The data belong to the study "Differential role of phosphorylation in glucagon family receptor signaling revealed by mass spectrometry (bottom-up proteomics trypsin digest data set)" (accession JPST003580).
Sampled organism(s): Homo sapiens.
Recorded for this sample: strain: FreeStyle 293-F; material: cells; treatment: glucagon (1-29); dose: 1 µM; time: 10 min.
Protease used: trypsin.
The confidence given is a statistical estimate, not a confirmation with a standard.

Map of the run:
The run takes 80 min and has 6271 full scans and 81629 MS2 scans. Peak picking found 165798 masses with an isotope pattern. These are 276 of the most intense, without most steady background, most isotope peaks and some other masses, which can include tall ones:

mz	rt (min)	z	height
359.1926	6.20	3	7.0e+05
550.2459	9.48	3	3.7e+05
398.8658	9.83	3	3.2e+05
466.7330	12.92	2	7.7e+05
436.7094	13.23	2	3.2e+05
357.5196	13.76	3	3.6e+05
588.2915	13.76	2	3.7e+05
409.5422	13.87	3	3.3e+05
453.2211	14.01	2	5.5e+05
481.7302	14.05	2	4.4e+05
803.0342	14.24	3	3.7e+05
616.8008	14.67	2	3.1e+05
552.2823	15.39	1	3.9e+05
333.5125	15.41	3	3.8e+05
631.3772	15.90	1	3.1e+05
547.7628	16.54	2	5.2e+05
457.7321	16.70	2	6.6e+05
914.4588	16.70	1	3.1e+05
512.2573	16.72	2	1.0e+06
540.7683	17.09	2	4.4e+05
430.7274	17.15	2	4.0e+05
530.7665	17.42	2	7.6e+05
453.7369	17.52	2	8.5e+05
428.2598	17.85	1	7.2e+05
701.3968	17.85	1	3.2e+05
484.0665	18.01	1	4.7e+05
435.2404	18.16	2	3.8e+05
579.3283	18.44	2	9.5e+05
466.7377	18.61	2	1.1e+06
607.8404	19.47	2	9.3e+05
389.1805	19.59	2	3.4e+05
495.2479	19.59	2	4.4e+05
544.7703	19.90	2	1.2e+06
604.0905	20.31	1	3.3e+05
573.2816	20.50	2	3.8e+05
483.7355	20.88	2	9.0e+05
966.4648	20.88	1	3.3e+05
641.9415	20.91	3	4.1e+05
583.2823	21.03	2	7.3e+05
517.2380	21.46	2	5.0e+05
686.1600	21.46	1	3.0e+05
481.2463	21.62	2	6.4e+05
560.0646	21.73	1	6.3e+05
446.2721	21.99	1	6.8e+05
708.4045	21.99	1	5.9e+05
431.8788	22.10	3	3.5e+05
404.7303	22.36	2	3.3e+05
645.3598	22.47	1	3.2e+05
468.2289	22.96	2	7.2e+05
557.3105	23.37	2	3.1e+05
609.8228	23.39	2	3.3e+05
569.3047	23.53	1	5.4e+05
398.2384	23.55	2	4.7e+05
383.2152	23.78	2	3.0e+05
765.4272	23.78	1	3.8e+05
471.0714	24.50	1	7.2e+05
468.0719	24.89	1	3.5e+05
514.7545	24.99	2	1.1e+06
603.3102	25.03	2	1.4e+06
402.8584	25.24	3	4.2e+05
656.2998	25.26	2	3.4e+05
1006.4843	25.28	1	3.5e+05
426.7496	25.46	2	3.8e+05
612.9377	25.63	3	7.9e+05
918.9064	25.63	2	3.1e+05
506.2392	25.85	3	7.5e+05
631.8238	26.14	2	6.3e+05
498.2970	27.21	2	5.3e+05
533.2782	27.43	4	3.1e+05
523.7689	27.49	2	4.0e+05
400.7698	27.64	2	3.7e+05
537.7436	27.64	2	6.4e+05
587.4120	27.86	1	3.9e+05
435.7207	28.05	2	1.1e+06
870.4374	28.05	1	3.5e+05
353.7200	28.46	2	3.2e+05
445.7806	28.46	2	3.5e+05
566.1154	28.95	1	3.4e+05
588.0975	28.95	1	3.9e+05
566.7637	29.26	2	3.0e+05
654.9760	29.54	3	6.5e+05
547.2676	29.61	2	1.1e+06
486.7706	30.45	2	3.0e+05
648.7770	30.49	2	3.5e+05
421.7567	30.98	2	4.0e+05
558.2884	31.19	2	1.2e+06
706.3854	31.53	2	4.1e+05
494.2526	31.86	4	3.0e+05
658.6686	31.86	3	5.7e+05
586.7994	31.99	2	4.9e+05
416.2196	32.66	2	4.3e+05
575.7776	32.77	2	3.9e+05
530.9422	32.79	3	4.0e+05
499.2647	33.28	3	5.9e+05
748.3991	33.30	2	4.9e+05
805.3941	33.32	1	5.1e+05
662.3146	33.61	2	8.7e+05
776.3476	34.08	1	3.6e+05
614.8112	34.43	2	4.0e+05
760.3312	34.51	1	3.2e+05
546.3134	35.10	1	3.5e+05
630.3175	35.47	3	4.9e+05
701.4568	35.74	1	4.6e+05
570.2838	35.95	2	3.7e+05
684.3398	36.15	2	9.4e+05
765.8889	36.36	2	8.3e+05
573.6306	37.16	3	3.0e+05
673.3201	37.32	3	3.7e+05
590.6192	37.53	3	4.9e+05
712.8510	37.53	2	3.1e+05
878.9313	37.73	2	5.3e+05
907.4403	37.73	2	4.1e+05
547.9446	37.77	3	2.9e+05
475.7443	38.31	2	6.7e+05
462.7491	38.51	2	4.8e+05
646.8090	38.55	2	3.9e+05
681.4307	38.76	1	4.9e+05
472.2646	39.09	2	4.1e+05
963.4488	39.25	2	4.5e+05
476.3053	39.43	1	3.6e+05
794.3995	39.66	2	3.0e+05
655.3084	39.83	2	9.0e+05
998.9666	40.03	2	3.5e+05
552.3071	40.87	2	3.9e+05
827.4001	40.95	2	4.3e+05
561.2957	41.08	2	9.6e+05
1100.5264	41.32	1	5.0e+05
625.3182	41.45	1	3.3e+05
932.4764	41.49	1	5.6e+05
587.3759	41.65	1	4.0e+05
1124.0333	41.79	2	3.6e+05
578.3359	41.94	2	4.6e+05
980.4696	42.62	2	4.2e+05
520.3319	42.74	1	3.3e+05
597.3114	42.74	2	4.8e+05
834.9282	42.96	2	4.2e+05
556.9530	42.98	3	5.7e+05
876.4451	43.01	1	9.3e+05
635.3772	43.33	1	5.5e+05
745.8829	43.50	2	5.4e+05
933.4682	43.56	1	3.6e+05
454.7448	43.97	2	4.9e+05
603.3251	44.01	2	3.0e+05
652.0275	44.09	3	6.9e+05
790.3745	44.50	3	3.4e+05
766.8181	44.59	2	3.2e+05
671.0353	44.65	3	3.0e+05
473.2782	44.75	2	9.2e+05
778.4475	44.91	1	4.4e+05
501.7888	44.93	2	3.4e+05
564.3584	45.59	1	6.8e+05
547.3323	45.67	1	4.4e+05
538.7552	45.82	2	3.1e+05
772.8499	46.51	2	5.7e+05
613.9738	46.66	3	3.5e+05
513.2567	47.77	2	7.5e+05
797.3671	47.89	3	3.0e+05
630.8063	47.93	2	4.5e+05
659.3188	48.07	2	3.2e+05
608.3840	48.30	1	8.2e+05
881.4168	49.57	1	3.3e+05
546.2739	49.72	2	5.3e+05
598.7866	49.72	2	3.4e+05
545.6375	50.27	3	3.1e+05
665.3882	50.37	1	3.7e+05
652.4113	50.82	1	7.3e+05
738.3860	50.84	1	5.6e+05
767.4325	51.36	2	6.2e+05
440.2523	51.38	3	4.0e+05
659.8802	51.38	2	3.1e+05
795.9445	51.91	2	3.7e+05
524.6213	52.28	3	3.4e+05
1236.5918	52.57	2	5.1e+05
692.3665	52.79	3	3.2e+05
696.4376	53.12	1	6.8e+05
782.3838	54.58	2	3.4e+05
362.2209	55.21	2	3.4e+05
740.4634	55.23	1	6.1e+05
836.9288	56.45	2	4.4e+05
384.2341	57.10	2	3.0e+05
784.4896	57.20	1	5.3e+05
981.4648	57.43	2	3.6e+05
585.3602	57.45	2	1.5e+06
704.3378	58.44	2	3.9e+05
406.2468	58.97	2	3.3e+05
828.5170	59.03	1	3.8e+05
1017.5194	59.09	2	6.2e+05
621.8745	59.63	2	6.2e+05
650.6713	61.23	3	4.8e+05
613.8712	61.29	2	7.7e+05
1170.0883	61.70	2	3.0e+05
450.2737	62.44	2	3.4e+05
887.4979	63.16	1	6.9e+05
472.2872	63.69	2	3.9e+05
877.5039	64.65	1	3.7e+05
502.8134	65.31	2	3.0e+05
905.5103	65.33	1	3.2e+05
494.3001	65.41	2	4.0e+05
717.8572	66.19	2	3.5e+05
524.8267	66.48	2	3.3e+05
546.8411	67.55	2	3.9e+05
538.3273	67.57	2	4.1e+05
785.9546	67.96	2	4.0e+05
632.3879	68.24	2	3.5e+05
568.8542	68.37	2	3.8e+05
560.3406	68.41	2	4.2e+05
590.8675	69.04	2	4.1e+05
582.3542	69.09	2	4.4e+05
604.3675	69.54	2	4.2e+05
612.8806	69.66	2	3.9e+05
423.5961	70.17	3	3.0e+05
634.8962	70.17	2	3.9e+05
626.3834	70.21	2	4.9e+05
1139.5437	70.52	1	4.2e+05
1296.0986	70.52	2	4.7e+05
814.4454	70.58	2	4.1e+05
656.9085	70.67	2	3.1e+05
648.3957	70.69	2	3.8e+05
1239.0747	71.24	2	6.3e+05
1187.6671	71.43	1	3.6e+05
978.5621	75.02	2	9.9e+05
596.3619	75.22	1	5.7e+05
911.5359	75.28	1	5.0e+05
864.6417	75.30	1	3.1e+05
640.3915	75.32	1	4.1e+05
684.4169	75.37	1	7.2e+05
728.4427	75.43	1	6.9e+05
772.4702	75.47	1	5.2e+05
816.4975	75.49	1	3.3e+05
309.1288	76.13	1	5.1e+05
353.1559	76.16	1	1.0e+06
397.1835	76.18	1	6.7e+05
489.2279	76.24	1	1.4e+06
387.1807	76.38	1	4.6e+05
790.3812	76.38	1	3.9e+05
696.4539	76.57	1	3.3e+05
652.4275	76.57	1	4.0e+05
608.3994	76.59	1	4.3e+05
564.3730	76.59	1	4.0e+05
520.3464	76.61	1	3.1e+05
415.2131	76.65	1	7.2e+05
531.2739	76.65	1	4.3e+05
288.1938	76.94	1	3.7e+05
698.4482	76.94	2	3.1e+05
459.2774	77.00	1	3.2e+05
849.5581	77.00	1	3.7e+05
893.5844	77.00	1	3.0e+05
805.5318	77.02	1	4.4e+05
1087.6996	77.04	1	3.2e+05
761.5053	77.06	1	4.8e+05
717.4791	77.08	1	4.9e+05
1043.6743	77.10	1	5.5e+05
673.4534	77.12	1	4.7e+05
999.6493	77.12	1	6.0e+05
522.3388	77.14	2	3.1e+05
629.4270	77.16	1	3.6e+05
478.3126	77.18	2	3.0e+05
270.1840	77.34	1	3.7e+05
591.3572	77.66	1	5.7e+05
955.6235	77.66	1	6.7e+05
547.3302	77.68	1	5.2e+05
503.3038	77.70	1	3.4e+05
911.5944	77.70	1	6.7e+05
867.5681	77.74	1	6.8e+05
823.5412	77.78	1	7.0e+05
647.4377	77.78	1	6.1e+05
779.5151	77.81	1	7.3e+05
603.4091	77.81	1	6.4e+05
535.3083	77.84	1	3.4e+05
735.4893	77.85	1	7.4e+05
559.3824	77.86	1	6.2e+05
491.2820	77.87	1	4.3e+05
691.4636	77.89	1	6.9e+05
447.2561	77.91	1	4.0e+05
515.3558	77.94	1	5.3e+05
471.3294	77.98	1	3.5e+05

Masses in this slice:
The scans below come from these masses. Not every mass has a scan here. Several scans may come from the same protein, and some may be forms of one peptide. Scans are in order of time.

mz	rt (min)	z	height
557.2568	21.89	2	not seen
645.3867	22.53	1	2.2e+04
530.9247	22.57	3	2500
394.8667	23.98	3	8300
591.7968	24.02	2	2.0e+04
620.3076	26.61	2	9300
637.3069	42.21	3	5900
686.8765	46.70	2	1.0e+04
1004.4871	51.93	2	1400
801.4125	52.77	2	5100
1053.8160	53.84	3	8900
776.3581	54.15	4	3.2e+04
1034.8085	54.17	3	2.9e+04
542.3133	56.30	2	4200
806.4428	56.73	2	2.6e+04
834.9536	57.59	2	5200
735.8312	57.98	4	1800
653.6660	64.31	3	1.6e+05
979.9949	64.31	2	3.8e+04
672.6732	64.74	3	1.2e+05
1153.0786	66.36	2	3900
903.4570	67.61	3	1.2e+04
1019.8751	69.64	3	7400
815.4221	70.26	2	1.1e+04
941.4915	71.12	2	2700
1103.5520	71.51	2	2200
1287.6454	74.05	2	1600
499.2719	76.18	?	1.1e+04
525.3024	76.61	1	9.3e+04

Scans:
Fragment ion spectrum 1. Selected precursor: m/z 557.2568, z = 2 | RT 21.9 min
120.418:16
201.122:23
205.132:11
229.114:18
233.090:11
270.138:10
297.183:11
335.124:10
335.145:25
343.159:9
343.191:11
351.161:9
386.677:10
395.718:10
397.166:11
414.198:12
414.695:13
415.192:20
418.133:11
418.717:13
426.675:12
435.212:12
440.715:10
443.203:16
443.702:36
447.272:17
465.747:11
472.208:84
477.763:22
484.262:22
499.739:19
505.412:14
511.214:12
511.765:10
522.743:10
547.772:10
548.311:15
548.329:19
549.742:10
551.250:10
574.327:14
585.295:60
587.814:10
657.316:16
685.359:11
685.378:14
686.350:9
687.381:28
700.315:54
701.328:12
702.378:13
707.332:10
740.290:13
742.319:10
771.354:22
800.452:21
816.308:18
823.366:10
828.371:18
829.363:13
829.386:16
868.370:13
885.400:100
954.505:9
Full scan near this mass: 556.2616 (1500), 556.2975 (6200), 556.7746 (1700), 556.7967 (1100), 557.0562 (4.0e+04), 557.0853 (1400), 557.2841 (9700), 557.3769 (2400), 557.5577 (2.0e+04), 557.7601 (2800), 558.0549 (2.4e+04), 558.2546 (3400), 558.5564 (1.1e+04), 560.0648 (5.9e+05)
Candidate: DLGGADLHC(cam)R
Certainty: 99%
From: Methylcrotonoyl-CoA carboxylase beta chain, mitochondrial (MCCC2, Q9HCC0)
Fragment annotation:
y8 885.400
y3 472.208
y4 585.295
y5 700.315
y2 335.145
a2 201.122
y6 771.354
y9^2 499.739
b2 229.114
y7 828.371
y8^2 443.203
y7^2 414.695
y8-NH3 868.370
b5 414.198
b6-H2O 511.214
b4 343.159

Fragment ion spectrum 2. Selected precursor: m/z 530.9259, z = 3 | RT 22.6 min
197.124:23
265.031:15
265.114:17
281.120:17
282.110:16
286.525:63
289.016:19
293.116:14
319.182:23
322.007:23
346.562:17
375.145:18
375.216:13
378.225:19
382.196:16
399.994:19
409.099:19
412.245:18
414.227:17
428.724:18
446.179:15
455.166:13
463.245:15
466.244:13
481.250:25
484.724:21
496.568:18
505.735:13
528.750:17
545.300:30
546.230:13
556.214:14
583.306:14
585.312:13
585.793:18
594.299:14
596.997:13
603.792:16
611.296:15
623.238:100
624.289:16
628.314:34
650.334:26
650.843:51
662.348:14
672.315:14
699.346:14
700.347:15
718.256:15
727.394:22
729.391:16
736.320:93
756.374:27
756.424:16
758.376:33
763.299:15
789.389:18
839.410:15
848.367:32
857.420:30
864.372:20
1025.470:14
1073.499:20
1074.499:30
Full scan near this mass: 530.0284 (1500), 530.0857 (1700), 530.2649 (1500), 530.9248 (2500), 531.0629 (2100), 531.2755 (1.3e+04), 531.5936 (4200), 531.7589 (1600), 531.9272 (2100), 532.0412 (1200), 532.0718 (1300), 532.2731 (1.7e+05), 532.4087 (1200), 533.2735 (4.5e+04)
Candidate: (cam)-KGTHFVQLC(cam)C(cam)QR
Certainty: 65%
From: Methylcrotonoyl-CoA carboxylase beta chain, mitochondrial (MCCC2, Q9HCC0), if the peptide is right
Fragment annotation:
y4 623.238
y5 736.320
b5 628.314
b4 481.250
b6 727.394
y6 864.372
y9^2 624.289
b4-H2O 463.245
b5-NH3 611.296
y3-NH3 446.179

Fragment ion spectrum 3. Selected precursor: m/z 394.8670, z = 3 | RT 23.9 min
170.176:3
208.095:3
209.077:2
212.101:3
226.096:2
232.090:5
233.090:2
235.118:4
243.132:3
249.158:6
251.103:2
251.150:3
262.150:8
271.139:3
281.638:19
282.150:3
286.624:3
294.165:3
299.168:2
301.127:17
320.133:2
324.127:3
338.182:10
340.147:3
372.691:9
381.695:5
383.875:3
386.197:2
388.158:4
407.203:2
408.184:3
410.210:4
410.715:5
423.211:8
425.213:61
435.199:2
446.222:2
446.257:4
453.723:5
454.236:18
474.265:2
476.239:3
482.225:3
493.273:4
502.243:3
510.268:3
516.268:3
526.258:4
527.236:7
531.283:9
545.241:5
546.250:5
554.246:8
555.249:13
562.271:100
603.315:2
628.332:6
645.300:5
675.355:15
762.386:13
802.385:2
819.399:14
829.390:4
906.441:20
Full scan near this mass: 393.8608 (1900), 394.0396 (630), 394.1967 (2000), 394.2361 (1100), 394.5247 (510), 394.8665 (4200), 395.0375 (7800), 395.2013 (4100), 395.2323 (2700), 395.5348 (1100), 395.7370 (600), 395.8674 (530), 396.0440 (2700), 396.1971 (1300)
Candidate: YISGSIHYSR
Certainty: 99%
From: Beta-galactosidase (GLB1, P16278)
Fragment annotation:
y4 562.271
y3 425.213
y8 906.441
y4^2 281.638
internal-HY 301.127
y5 675.355
y7 819.399
y6 762.386
y5^2 338.182
y6-H2O^2 372.691
y2 262.150
a2 249.158
y8^2 453.723
y6^2 381.695
y4-NH3 545.241
internal-SGS 232.090
y7^2 410.210
internal-HYS 388.158
y3-NH3 408.184
internal-IH 251.150
y9^2 510.268
internal-YS-H2O 233.090
b6-H2O 603.315
y7-NH3 802.385
internal-YS 251.103
y3-H2O 407.203

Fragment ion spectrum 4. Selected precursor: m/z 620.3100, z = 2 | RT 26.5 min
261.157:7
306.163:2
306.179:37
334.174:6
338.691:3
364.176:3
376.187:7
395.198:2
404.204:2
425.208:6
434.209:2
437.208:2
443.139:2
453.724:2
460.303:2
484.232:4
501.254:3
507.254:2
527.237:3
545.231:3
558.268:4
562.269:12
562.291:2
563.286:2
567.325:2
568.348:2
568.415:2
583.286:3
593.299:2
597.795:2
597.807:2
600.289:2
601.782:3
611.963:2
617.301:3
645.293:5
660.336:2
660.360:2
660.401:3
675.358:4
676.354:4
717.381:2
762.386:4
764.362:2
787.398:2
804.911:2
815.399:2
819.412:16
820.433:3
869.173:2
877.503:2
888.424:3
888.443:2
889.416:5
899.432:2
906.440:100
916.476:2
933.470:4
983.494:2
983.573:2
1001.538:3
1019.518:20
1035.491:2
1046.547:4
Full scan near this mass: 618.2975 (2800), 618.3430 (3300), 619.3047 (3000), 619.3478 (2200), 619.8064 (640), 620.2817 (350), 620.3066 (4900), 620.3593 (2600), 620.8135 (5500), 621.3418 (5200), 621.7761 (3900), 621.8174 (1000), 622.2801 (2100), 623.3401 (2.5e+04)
Against scan 3, the neutral mass is about 57.03 Da heavier. Shared peaks include scan 3's y3, y4, y5, y6, y7, y8 and y8^2.
Candidate: (cam)-YISGSIHYSR
Certainty: 75%
From: Beta-galactosidase (GLB1, P16278), if the peptide is right
Fragment annotation:
y8 906.440
a2 306.179
y9 1019.518
y7 819.412
y4 562.269
b2 334.174
y3 425.208
y8-NH3 889.416
y6 762.386
y5 675.358
y8-H2O 888.424
y9-H2O^2 501.254
y8^2 453.724
b6-H2O 660.336
b7 815.399

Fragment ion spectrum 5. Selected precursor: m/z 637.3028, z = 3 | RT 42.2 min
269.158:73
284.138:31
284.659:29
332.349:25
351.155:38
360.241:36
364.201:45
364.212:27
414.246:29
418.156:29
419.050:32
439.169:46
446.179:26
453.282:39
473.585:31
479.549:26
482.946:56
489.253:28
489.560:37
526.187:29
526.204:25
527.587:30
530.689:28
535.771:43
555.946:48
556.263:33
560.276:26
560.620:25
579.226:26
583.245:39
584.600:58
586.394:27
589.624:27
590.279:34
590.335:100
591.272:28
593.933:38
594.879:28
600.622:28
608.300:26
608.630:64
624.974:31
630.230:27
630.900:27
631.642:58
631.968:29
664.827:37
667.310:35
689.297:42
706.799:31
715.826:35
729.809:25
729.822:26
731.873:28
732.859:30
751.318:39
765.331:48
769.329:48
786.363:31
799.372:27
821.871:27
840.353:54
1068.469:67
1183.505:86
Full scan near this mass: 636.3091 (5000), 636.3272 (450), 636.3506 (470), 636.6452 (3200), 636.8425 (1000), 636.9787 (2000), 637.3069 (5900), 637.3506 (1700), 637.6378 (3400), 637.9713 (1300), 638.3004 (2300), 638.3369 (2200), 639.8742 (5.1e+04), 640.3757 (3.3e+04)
Candidate: SGVSDHWALDDHHALHL
Certainty: 99%
From: Methylcrotonoyl-CoA carboxylase beta chain, mitochondrial (MCCC2, Q9HCC0)
Fragment annotation:
y5 590.335
b11 1183.505
y2 269.158
b10 1068.469
b8 840.353
b7 769.329
internal-DHW 439.169
y6^2 364.201
y9^2 535.771
y4 453.282
b6 583.245
b7-H2O 751.318
y14^3 556.263
y12^2 732.859
internal-SDHW 526.204

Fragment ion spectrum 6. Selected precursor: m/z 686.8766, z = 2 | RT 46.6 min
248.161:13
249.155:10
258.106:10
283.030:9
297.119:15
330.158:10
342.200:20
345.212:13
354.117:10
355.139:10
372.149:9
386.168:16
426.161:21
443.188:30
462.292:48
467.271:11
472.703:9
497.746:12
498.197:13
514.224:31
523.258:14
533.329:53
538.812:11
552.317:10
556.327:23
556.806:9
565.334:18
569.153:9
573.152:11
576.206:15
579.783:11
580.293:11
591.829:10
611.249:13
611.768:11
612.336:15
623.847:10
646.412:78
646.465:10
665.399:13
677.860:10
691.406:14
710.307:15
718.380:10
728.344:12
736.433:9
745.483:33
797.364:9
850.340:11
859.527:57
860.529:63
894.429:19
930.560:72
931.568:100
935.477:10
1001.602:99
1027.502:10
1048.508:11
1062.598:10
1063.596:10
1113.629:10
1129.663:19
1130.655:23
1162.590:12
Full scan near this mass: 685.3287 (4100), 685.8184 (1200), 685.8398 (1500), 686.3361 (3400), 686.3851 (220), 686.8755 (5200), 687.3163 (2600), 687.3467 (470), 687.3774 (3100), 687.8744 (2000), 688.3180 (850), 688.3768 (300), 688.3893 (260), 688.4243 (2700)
Candidate: GGEQAANVLATITK
Certainty: 99%
From: Methylcrotonoyl-CoA carboxylase beta chain, mitochondrial (MCCC2, Q9HCC0)
Fragment annotation:
y10 1001.602
y6 646.412
y9 930.560
y8 iso1 860.529
y8 859.527
y5 533.329
y4 462.292
y7 745.483
b6 514.224
b5 443.188
y11-H2O^2 556.327
b5-NH3 426.161
b10-NH3 894.429
y11 1129.663
y11^2 565.334
internal-GEQA 386.168
b8-NH3 710.307
y2 248.161
b7-NH3 611.249
parent-H2O^2 677.860
internal-EQ 258.106
b4 372.149

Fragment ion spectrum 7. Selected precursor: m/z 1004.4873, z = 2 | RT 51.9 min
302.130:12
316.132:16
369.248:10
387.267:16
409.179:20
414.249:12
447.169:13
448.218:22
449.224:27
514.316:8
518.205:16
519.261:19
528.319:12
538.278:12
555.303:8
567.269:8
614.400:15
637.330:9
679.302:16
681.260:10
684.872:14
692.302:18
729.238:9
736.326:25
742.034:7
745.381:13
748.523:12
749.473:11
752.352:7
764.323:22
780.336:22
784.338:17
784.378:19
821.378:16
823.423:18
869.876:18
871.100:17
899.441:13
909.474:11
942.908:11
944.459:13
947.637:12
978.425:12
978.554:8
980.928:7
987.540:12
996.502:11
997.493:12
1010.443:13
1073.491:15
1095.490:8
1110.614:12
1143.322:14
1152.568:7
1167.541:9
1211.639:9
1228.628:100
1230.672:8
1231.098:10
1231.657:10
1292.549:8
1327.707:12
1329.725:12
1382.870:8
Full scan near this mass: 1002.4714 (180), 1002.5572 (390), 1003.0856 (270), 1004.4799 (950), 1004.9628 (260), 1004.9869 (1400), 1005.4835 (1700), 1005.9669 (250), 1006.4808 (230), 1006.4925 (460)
Candidate: C(cam)TAGGAYVPAMADENIIVR
Certainty: 80%
From: Methylcrotonoyl-CoA carboxylase beta chain, mitochondrial (MCCC2, Q9HCC0), if the peptide is right
Fragment annotation:
y11 1228.628
b8 780.336
y3 387.267
b6 518.205
y5 614.400
b5 447.169
y12 1327.707
b7 681.260

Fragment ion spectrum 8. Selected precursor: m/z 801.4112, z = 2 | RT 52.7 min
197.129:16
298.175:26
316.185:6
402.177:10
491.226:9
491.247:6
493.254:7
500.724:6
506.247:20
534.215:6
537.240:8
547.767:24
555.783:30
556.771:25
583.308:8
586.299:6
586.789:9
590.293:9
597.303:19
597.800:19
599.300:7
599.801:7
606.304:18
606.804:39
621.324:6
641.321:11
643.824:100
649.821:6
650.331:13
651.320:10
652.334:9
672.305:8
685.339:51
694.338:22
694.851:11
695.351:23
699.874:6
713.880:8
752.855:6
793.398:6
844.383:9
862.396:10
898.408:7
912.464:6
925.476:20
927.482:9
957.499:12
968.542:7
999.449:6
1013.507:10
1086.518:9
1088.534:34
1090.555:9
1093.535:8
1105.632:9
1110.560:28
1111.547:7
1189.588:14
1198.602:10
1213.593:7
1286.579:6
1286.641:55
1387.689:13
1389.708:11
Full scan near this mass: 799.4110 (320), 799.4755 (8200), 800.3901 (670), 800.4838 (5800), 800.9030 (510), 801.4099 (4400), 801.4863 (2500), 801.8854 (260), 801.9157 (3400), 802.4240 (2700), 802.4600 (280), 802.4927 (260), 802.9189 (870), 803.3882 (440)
Candidate: LTTPTYGDLNHLVSA
Certainty: 90%
From: Tubulin beta chain (TUBB, P07437) (or a close relative)
Fragment annotation:
y12^2 643.824
y12 1286.641
y13-H2O^2 685.339
y10 1088.534
b3-H2O 298.175
y9 925.476
b2-H2O 197.129
y11 1189.588
y13 1387.689
y11-NH3^2 586.789
b11 1213.593
b3 316.185

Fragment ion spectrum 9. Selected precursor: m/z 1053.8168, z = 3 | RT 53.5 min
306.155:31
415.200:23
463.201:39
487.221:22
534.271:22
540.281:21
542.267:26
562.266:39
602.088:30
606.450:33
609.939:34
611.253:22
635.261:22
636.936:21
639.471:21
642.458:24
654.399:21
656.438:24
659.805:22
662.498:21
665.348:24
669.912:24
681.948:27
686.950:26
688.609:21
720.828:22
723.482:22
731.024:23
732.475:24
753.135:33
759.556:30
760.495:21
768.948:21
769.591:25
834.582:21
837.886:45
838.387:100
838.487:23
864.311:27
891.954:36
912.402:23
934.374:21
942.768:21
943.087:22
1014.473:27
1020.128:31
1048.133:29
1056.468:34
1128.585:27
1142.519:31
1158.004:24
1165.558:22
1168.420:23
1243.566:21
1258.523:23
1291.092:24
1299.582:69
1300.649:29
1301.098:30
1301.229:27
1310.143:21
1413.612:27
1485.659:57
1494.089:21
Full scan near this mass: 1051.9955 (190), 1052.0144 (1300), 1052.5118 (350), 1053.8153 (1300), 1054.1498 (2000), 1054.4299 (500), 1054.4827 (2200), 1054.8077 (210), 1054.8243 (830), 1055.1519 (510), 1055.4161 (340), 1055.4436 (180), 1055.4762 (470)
Candidate: FWEVISDEH(cam)GIDPTGTYHGDSDLQLDR
Certainty: 25%
Next best: FWEVISDE(cam)HGIDPTGTYHGDSDLQLDR, probability 5%
The fragments leave the site open.
From: Tubulin beta chain (TUBB, P07437), if the peptide is right
Fragment annotation (top candidate):
y23^2 1299.582
b12 1485.659
y15^2 837.886
b3 463.201
b4 562.266
a2 306.155
parent-NH3^3 1048.133
y23-NH3^2 1291.092
b16-H2O^2 912.402
y7-NH3^2 415.200
b22^2 1258.523
y11^2 659.805
a4 534.271
y25^3 942.768

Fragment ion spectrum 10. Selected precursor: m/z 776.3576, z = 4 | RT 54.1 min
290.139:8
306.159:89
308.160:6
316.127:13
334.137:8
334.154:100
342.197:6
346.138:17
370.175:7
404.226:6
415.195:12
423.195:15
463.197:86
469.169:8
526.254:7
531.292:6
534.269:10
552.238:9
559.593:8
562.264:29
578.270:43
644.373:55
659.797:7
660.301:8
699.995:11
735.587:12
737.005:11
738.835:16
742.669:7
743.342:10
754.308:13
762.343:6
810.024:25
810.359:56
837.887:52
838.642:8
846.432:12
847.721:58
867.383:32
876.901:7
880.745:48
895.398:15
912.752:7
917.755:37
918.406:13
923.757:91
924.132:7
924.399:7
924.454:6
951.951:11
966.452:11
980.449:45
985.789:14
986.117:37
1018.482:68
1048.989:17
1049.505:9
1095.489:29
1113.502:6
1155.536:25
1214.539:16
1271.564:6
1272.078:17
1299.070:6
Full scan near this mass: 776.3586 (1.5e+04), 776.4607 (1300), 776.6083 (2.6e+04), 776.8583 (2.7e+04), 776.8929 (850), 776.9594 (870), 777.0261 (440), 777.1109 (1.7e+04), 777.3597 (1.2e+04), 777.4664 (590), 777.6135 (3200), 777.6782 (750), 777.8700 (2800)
Candidate: FWEVISDEHGIDPTGTYHGDSDLQLDR
Certainty: 99%
From: Tubulin beta chain (TUBB, P07437)
Fragment annotation:
b2 334.154
y25^3 923.757
a2 306.159
b3 463.197
y9 1018.482
y23^3 847.721
y22^3 iso1 810.359
y5 644.373
y15^2 837.887
y24^3 880.745
y18^2 980.449
y10^2 578.270
y26^3 iso1 986.117
b4 562.264
y10 1155.536
y22^3 810.024
y19^2 1048.989
y22^2 1214.539
y13^2 738.835
internal-HGID 423.195
y16^2 895.398
y26^3 985.789
internal-WE 316.127
y7 846.432
internal-WEV 415.195
y17^2 951.951
a4 534.269
internal-SDEH 469.169
y11^2 iso1 660.301
y20^3 742.669
y11^2 659.797
y20^2 1113.502
y4 531.292

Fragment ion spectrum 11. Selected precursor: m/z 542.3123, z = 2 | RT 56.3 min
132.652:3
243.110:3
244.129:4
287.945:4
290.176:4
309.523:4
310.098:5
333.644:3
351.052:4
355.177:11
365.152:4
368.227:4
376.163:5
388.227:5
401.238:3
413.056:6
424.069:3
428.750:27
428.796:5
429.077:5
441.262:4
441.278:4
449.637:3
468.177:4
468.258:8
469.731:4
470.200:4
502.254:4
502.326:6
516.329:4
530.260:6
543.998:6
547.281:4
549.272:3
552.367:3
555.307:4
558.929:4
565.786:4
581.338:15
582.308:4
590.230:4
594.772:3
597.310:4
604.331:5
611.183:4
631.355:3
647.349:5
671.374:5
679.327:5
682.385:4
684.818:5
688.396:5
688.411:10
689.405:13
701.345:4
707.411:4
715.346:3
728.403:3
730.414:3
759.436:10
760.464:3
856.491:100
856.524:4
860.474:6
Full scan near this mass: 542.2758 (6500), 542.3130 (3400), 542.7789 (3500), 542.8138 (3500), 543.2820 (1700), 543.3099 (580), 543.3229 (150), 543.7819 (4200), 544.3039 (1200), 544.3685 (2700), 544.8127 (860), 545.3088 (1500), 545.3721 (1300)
Candidate: GGLPAWLLEK
Certainty: 45%
From: Beta-galactosidase (GLB1, P16278), if the peptide is right
Fragment annotation:
y7 856.491
y7^2 428.750
internal-PAW 355.177
y6 759.436
internal-LPAW 468.258
y4 502.326
y5-NH3 671.374
y5 688.396
b6 582.308

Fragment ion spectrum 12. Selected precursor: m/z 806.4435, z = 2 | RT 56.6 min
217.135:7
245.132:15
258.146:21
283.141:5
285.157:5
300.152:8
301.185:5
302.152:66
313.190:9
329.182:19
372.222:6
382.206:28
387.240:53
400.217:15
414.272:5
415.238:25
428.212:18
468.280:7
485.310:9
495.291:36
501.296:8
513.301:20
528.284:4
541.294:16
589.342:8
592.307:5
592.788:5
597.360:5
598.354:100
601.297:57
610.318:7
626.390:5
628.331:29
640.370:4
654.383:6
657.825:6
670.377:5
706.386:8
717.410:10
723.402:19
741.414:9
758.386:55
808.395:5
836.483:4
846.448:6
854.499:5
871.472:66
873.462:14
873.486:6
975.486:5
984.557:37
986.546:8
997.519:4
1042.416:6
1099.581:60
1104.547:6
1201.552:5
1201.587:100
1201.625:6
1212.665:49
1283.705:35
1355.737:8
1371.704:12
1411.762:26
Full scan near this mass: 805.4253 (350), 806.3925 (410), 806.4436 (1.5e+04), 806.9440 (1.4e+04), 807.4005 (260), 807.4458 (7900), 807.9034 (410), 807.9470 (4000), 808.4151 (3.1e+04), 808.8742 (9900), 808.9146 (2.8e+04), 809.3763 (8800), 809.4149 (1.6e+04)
Candidate: TVGAALDILC(cam)PSGPIK
Certainty: 99%
From: Beta-galactosidase (GLB1, P16278)
Fragment annotation:
y6 598.354
y8 871.472
y10 1099.581
y7 758.386
y11 1212.665
y9 984.557
b6-H2O 495.291
y12 1283.705
b7 628.331
b5-H2O 382.206
y14 1411.762
b3 258.146
b6 513.301
b8-H2O 723.402
b4 329.182
y10-H2O^2 541.294
b5 400.217
b8 741.414
a6 485.310
internal-GAAL 313.190
y14^2 706.386
b7-H2O 610.318
a5 372.222
a4 301.185
b9 854.499
y4 414.272
b9-H2O 836.483

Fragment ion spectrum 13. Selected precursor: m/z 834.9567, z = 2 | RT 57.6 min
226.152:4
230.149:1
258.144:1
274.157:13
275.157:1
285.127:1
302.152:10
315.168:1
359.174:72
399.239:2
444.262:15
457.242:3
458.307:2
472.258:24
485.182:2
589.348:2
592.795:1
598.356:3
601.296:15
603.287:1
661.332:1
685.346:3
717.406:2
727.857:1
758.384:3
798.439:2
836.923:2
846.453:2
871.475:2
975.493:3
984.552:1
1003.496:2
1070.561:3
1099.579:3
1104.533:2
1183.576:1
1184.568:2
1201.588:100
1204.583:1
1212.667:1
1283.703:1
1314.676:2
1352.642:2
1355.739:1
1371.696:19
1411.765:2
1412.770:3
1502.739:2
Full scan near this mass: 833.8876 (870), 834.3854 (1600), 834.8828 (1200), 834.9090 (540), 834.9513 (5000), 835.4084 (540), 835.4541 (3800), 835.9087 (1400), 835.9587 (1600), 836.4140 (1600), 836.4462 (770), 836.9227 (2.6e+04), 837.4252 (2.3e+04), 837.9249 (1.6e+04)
Candidate: (cam)-TVGAALDILC(cam)PSGPIK
Certainty: 40%
From: Beta-galactosidase (GLB1, P16278), if the peptide is right
Fragment annotation:
b5 457.242
y6 598.356
y10 1099.579
y14 iso1 1412.770
b7 685.346
y7 758.384
y8 871.475
y14 1411.765
b8 798.439
b2 258.144
y9 984.552
b3 315.168
y11 1212.667
y12 1283.703
a2 230.149

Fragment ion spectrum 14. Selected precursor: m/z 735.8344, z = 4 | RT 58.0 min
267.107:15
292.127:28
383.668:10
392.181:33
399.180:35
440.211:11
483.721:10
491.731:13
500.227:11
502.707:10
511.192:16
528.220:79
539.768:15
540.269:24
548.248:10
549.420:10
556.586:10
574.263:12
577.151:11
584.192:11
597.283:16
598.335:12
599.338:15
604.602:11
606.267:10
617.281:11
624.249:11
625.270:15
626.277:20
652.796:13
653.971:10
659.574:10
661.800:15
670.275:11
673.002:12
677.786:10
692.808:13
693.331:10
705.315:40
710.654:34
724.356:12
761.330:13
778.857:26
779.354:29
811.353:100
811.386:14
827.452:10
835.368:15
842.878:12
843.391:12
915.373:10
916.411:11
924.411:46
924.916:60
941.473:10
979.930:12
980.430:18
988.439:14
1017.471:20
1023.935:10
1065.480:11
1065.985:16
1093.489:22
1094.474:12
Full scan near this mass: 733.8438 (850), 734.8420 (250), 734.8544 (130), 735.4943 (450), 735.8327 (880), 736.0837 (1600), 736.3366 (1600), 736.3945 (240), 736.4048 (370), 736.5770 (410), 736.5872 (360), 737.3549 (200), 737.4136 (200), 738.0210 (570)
Candidate: NFHEPWPGQYQFSEDHDVEYFLR
Certainty: 99%
From: Beta-galactosidase (GLB1, P16278)
Fragment annotation:
b6 811.353
b4 528.220
y14^2 iso1 924.916
y14^2 924.411
y11^2 705.315
b3 399.180
y17^3 710.654
internal-VEY 392.181
y12^2 iso1 779.354
internal-QY 292.127
y12^2 778.857
b9 1093.489
y15-NH3^2 iso1 980.430
y17^2 iso1 1065.985
b4-NH3 511.192
y9^2 597.283
y10^2 661.800
y8^2 539.768
b5 625.270
internal-HE 267.107
y15^2 988.439
b11^2 692.808
y10-H2O^2 652.796
internal-PGQYQ 574.263
y13^2 842.878
y4 598.335
y15-NH3^2 979.930
y17^2 1065.480
a4 500.227
y7 941.473

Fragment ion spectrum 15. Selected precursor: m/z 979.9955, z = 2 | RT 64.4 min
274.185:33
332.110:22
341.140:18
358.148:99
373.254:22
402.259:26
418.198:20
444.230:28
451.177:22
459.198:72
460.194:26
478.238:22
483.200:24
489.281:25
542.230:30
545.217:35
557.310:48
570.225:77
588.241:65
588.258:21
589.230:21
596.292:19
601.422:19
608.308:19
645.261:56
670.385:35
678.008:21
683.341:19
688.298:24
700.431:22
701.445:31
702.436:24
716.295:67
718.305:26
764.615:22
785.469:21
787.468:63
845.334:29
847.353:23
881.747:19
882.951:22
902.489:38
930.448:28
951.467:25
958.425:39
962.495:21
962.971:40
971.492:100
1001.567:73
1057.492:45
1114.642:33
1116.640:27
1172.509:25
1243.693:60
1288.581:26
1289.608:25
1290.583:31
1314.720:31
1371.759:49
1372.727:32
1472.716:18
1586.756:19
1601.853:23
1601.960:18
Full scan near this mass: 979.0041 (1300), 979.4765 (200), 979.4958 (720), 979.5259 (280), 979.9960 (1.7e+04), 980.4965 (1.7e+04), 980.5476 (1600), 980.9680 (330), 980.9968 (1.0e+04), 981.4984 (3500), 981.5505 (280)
Candidate: GHYTEGAELVDSVLDVVR
Certainty: 99%
From: Tubulin beta chain (TUBB, P07437) (or a close relative)
Fragment annotation:
parent-NH3^2 971.492
b3 358.148
b5-H2O 570.225
y9 1001.567
b4 459.198
b7 716.295
b5 588.241
y7 787.468
y11 1243.693
b6 645.261
y13 1371.759
b10 1057.492
b9 958.425
y8 902.489
y2 274.185
y10 1114.642
y12 1314.720
b8 845.334
y17^2 951.467
b11 1172.509
a7 688.298
y15 1601.853
y16^2 882.951
y3 373.254
internal-YTEG 451.177
y6 700.431
b15 1586.756

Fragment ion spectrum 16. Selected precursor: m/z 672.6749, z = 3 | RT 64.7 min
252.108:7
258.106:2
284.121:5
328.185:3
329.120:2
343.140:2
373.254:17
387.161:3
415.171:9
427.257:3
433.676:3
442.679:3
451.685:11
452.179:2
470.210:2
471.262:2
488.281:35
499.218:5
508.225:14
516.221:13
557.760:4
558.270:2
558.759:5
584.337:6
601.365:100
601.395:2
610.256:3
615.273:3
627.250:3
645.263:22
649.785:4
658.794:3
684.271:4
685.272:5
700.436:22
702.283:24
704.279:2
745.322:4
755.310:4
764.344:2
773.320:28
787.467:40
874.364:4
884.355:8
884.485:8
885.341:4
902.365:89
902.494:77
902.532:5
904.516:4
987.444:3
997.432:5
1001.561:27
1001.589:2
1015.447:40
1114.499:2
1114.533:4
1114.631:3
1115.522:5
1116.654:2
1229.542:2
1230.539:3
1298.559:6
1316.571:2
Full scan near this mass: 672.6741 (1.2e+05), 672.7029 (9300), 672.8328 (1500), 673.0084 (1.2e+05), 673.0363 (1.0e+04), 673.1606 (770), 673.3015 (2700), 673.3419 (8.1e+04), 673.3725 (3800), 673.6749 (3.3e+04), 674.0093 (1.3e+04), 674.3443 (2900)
Candidate: (cam)-GHYTEGAELVDSVLDVVR
Certainty: 45%
Next best: GH(cam)YTEGAELVDSVLDVVR, probability 25%
The fragments leave the site open.
From: Tubulin beta chain (TUBB, P07437) (or a close relative), if the peptide is right
Fragment annotation (top candidate):
y5 601.365
b8 902.365
y8 902.494
y7 787.467
b9 1015.447
y4 488.281
b7 773.320
y9 1001.561
b6 702.283
b5 645.263
y6 700.436
y3 373.254
b9^2 508.225
b4 516.221
b8^2 451.685
b3 415.171
y8-H2O 884.485
b8-H2O 884.355
b2 252.108
b12-H2O 1298.559
y5-NH3 584.337
b9-H2O 997.432
b9-H2O^2 499.218
a7 745.322
b7-H2O 755.310
b12-H2O^2 649.785
b6-H2O 684.271
a8 874.364
b10^2 557.760
b11^2 615.273
internal-LVD 328.185
b12^2 658.794
b8-H2O^2 442.679
b5-H2O 627.250
internal-VLDV 427.257
b7^2 387.161
a9 987.444
b11 iso1 1230.539
internal-EGA 258.106
b11 1229.542
b12 1316.571

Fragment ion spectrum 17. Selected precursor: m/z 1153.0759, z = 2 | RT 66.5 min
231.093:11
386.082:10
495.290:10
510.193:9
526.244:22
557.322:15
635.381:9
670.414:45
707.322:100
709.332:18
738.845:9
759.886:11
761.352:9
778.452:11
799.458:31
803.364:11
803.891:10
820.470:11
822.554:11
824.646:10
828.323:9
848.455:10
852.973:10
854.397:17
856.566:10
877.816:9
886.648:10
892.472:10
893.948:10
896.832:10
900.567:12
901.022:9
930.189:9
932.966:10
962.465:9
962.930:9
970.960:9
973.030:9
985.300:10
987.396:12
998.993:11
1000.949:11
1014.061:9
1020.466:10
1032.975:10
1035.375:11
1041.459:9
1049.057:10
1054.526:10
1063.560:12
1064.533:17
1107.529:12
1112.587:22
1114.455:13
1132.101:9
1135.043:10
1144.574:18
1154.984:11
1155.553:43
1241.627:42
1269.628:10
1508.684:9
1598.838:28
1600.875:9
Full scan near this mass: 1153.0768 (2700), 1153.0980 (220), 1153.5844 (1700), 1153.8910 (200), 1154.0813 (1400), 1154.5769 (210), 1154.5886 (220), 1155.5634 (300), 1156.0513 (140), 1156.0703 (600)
Candidate: KLDVTIEPSEEPLFPADELY
Certainty: 90%
From: Methylcrotonoyl-CoA carboxylase beta chain, mitochondrial (MCCC2, Q9HCC0)
Fragment annotation:
y6 707.322
b6 670.414
b11 1241.627
b7 799.458
b14 1598.838
b10 1112.587
parent-NH3^2 1144.574
y9 1064.533
y7 854.397
b17-NH3^2 932.966
b15^2 848.455

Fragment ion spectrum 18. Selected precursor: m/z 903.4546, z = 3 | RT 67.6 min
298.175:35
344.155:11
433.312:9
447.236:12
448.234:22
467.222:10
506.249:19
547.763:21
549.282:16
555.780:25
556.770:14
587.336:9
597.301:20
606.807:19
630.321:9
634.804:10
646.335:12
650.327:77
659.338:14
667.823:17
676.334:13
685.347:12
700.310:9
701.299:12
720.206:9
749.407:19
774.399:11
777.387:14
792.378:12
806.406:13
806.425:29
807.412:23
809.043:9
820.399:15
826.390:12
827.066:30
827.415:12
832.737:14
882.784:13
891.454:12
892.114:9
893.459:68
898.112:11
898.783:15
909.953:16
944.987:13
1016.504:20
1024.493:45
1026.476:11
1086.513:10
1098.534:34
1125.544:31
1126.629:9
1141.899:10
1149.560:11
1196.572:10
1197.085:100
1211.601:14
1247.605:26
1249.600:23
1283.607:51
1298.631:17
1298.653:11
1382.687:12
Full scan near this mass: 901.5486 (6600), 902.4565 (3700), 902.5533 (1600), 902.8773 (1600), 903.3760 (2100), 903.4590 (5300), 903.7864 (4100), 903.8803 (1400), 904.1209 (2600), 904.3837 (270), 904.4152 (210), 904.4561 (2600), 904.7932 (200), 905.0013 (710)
Candidate: LTTPTYGDLNHLVSATMSGVTTC(cam)LR
Certainty: 99%
From: Tubulin beta chain (TUBB, P07437) (or a close relative)
Fragment annotation:
y22^2 1197.085
y5 650.327
y8 893.459
y12 1283.607
y9 1024.493
b3-H2O 298.175
y10 1125.544
y7 806.425
y23^2 1247.605
y3 448.234
y19^2 1016.504
y6 749.407
y4 549.282
b6-H2O 659.338
y8^2 447.236
y13 1382.687
y11 1196.572

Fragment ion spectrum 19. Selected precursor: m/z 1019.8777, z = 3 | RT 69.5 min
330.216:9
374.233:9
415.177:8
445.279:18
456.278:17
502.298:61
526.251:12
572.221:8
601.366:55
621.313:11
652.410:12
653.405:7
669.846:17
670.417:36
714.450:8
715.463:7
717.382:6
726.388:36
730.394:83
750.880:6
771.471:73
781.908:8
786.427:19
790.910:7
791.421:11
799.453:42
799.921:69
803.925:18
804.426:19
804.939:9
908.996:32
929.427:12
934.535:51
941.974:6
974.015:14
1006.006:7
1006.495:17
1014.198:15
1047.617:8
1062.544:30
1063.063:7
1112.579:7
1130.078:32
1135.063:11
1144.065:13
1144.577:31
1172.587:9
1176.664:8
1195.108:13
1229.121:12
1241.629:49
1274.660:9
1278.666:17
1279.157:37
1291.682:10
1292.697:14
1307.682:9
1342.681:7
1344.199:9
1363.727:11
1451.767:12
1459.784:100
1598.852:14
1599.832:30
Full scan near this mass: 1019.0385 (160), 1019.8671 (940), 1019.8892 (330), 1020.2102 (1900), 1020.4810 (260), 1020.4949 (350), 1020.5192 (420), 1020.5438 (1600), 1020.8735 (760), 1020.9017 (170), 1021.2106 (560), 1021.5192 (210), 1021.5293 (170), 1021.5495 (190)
Relative to scan 17, the neutral mass is about 752.47 Da heavier. Shared peaks include scan 17's b6, b7, b10, b11 and b14. Shifted by that mass: that scan's y6 to 1459.784 (y14 here).
Candidate: KLDVTIEPSEEPLFPADELYGIVGANLK
Certainty: 99%
From: Methylcrotonoyl-CoA carboxylase beta chain, mitochondrial (MCCC2, Q9HCC0)
Fragment annotation:
y14 1459.784
y14^2 730.394
y8 771.471
b14^2 799.921
y5 502.298
y6 601.366
y9 934.535
b11 1241.629
b7 799.453
b23^2 iso1 1279.157
b6 670.417
b13^2 726.388
y17^2 908.996
y21^2 1130.078
b20^2 iso1 1144.577
b19^2 1062.544
y15^2 iso1 804.426
y4 445.279
y15^2 803.925
b23^2 1278.666
b12^2 669.846
b4 456.278
parent-NH3^3 1014.198
b14 1598.852
b20^2 1144.065
b22^2 1229.121
b13 1451.767
b6-H2O 652.410
internal-PADEL 526.251
b20-H2O^2 1135.063
b14-NH3^2 791.421
b11^2 621.313
y12 1291.682
y3 374.233
b21^2 1172.587
y12-NH3 1274.660
y10 1047.617
y11 1176.664
y7 714.450
b14-H2O^2 790.910
b10 1112.579
b18^2 1006.006
b25^2 1342.681
b13-H2O^2 717.382

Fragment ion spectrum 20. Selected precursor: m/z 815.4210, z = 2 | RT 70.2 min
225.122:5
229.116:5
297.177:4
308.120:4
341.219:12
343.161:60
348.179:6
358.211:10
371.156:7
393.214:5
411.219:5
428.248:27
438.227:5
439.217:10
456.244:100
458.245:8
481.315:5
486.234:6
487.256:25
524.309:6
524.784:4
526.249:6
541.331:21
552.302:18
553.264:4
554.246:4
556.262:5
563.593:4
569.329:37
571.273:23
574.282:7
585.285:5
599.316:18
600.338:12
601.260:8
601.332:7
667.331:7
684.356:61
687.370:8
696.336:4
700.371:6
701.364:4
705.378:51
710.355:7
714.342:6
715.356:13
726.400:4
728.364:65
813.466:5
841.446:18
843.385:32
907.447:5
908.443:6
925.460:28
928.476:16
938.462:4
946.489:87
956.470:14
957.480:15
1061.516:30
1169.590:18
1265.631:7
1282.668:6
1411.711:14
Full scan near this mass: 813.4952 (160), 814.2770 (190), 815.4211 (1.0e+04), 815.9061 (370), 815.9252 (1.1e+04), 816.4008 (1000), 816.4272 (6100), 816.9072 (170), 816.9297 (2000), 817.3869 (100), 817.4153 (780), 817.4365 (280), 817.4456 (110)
Candidate: IDNLIDPGSPFLELS
Certainty: 99%
From: Methylcrotonoyl-CoA carboxylase beta chain, mitochondrial (MCCC2, Q9HCC0)
Fragment annotation:
b4 456.244
y9 946.489
b6 684.356
b3 343.161
y6 705.378
b5 569.329
y10 1061.516
b9 925.460
a4 428.248
internal-PFLE 487.256
a5 541.331
internal-PGSPFL 599.316
b5-NH3 552.302
b11 1169.590
y9-H2O 928.476
b13 1411.711
internal-NLI 341.219
internal-PFLEL 600.338
b4-NH3 439.217
internal-PFL 358.211
y6-H2O 687.370
b12-NH3 1265.631
b6-NH3 667.331
internal-PGSPF 486.234
b9-NH3 908.443
b12 1282.668
y3 348.179
b9-H2O 907.447
b2 229.116

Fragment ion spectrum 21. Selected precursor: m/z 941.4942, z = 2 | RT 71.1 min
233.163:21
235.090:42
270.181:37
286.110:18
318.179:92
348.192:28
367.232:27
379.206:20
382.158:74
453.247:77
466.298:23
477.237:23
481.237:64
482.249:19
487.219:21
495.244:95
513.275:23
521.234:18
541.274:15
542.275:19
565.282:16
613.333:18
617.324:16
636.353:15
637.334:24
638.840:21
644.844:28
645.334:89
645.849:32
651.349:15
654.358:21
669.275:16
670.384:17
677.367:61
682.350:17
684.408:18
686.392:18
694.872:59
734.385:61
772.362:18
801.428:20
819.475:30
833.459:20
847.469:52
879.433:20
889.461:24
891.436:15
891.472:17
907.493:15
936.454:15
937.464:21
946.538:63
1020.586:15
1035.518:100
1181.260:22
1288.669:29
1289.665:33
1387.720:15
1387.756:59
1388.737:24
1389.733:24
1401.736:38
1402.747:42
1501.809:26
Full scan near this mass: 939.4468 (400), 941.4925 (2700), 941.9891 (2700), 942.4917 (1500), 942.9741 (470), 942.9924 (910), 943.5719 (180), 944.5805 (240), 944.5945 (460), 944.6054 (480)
Candidate: IFGYPVGIVGNNGVLFSE
Certainty: 99%
From: Methylcrotonoyl-CoA carboxylase beta chain, mitochondrial (MCCC2, Q9HCC0)
Fragment annotation:
y10 1035.518
y4 495.244
b3 318.179
a4 453.247
y3 382.158
b4 481.237
b9 946.538
b6 677.367
b7 734.385
b8 847.469
y14 iso1 1402.747
y2 235.090
y14 1401.736
internal-VGI 270.181
b13 iso1 1289.665
a8 819.475
b13 1288.669
internal-LFS 348.192
internal-PVGI 367.232
y4-H2O 477.237
a2 233.163
y8 879.433
y9 936.454
b14 1387.720

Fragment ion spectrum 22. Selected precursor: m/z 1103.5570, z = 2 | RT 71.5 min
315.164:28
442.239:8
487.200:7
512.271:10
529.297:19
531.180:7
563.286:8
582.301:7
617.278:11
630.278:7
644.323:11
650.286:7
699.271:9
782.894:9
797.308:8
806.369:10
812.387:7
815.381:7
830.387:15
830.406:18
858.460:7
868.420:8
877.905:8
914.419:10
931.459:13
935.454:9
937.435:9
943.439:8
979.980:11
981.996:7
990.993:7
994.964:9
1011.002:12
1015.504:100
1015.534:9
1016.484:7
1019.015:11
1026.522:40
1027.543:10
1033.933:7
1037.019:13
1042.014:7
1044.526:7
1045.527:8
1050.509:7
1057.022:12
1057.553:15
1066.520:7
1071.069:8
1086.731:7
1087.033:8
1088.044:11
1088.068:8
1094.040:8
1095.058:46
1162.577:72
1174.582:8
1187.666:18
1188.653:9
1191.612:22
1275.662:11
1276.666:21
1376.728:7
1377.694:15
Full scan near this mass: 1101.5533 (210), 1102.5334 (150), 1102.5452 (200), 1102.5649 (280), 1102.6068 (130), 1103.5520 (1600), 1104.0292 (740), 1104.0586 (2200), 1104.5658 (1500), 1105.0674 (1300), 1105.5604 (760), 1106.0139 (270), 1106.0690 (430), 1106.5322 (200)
Candidate: SNILTDWTIFPLDTEDAVR
Certainty: 90%
From: Beta-galactosidase (GLB1, P16278)
Fragment annotation:
y9 1015.504
y10 1162.577
parent-NH3^2 1095.058
b9-H2O 1026.522
b3 315.164
b10 1191.612
b5 529.297
b7 830.406
b8 931.459
b6 644.323
y11 1275.662
b8-NH3 914.419
b5-NH3 512.271
b9 iso1 1045.527
b10-NH3 1174.582
y4-H2O 442.239
b7-H2O 812.387
b9 1044.526
y12 1376.728

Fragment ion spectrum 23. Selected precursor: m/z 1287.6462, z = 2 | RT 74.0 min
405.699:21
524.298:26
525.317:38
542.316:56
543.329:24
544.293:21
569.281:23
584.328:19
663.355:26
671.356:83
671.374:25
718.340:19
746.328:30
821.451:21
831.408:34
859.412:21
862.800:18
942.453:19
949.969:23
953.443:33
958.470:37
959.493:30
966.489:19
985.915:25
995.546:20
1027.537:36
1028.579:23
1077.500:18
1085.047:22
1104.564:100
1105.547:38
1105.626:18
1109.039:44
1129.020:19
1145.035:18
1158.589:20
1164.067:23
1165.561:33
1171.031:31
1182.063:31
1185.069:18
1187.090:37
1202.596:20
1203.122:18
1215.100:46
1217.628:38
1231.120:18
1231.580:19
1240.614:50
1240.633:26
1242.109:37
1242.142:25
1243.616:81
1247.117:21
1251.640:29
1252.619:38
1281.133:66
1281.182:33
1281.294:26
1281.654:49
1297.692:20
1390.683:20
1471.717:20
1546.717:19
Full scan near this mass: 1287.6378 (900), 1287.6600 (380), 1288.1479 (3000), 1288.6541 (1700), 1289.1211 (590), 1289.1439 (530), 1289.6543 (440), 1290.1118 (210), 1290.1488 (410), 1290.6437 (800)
Candidate: LDVTIEPSEEPLFPADELYGIVGA
Certainty: 60%
From: Methylcrotonoyl-CoA carboxylase beta chain, mitochondrial (MCCC2, Q9HCC0), if the peptide is right
Fragment annotation:
y11 1104.564
b6 671.356
b5 542.316
y12 1251.640
b5-H2O 524.298
y8 821.451
b9-H2O 966.489

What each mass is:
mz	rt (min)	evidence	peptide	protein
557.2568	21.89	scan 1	DLGGADLHC(cam)R	MCCC2
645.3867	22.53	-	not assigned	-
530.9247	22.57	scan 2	(cam)-KGTHFVQLC(cam)C(cam)QR (uncertain)	MCCC2, if the peptide is right
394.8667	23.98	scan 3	YISGSIHYSR	GLB1
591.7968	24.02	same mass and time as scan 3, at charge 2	YISGSIHYSR	GLB1
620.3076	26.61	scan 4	(cam)-YISGSIHYSR (uncertain)	GLB1, if the peptide is right
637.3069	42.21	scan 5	SGVSDHWALDDHHALHL	MCCC2
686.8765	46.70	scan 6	GGEQAANVLATITK	MCCC2
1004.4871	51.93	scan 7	C(cam)TAGGAYVPAMADENIIVR (uncertain)	MCCC2, if the peptide is right
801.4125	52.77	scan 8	LTTPTYGDLNHLVSA	TUBB (or a close relative)
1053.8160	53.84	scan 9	FWEVISDEH(cam)GIDPTGTYHGDSDLQLDR (only a guess)	TUBB, if the peptide is right
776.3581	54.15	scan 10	FWEVISDEHGIDPTGTYHGDSDLQLDR	TUBB
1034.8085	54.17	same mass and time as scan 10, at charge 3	FWEVISDEHGIDPTGTYHGDSDLQLDR	TUBB
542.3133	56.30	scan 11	GGLPAWLLEK (only a guess)	GLB1, if the peptide is right
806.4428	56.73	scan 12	TVGAALDILC(cam)PSGPIK	GLB1
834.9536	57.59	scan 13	(cam)-TVGAALDILC(cam)PSGPIK (only a guess)	GLB1, if the peptide is right
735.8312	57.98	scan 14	NFHEPWPGQYQFSEDHDVEYFLR	GLB1
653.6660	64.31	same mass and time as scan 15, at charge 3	GHYTEGAELVDSVLDVVR	TUBB (or a close relative)
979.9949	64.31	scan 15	GHYTEGAELVDSVLDVVR	TUBB (or a close relative)
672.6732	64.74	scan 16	(cam)-GHYTEGAELVDSVLDVVR (only a guess)	TUBB (or a close relative), if the peptide is right
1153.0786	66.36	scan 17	KLDVTIEPSEEPLFPADELY	MCCC2
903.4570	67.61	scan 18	LTTPTYGDLNHLVSATMSGVTTC(cam)LR	TUBB (or a close relative)
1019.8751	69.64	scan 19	KLDVTIEPSEEPLFPADELYGIVGANLK	MCCC2
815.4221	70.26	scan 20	IDNLIDPGSPFLELS	MCCC2
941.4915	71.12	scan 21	IFGYPVGIVGNNGVLFSE	MCCC2
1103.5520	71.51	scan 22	SNILTDWTIFPLDTEDAVR	GLB1
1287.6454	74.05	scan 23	LDVTIEPSEEPLFPADELYGIVGA (uncertain)	MCCC2, if the peptide is right
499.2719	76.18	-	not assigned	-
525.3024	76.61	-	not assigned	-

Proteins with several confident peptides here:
- Scans 1, 5, 6, 17, 19, 20 and 21: 7 peptides of Methylcrotonoyl-CoA carboxylase beta chain, mitochondrial (MCCC2, Q9HCC0). These scans cover residues 87-101, 259-268, 270-286, 299-326, 362-379 and 474-487 of its 563 residues. Scans 2, 7 and 23 may belong here too.
- Scans 3, 12, 14 and 22: 4 peptides of Beta-galactosidase (GLB1, P16278). These scans cover residues 50-59, 87-109, 384-399 and 503-521 of its 677 residues. Scans 4, 11 and 13 may belong here too.
- Scans 8, 10, 15 and 18: 4 peptides of Tubulin beta chain (TUBB, P07437). These scans cover residues 20-46, 104-121 and 217-241 of its 444 residues. 3 of the peptides could also come from a close relative. Scans 9 and 16 may belong here too.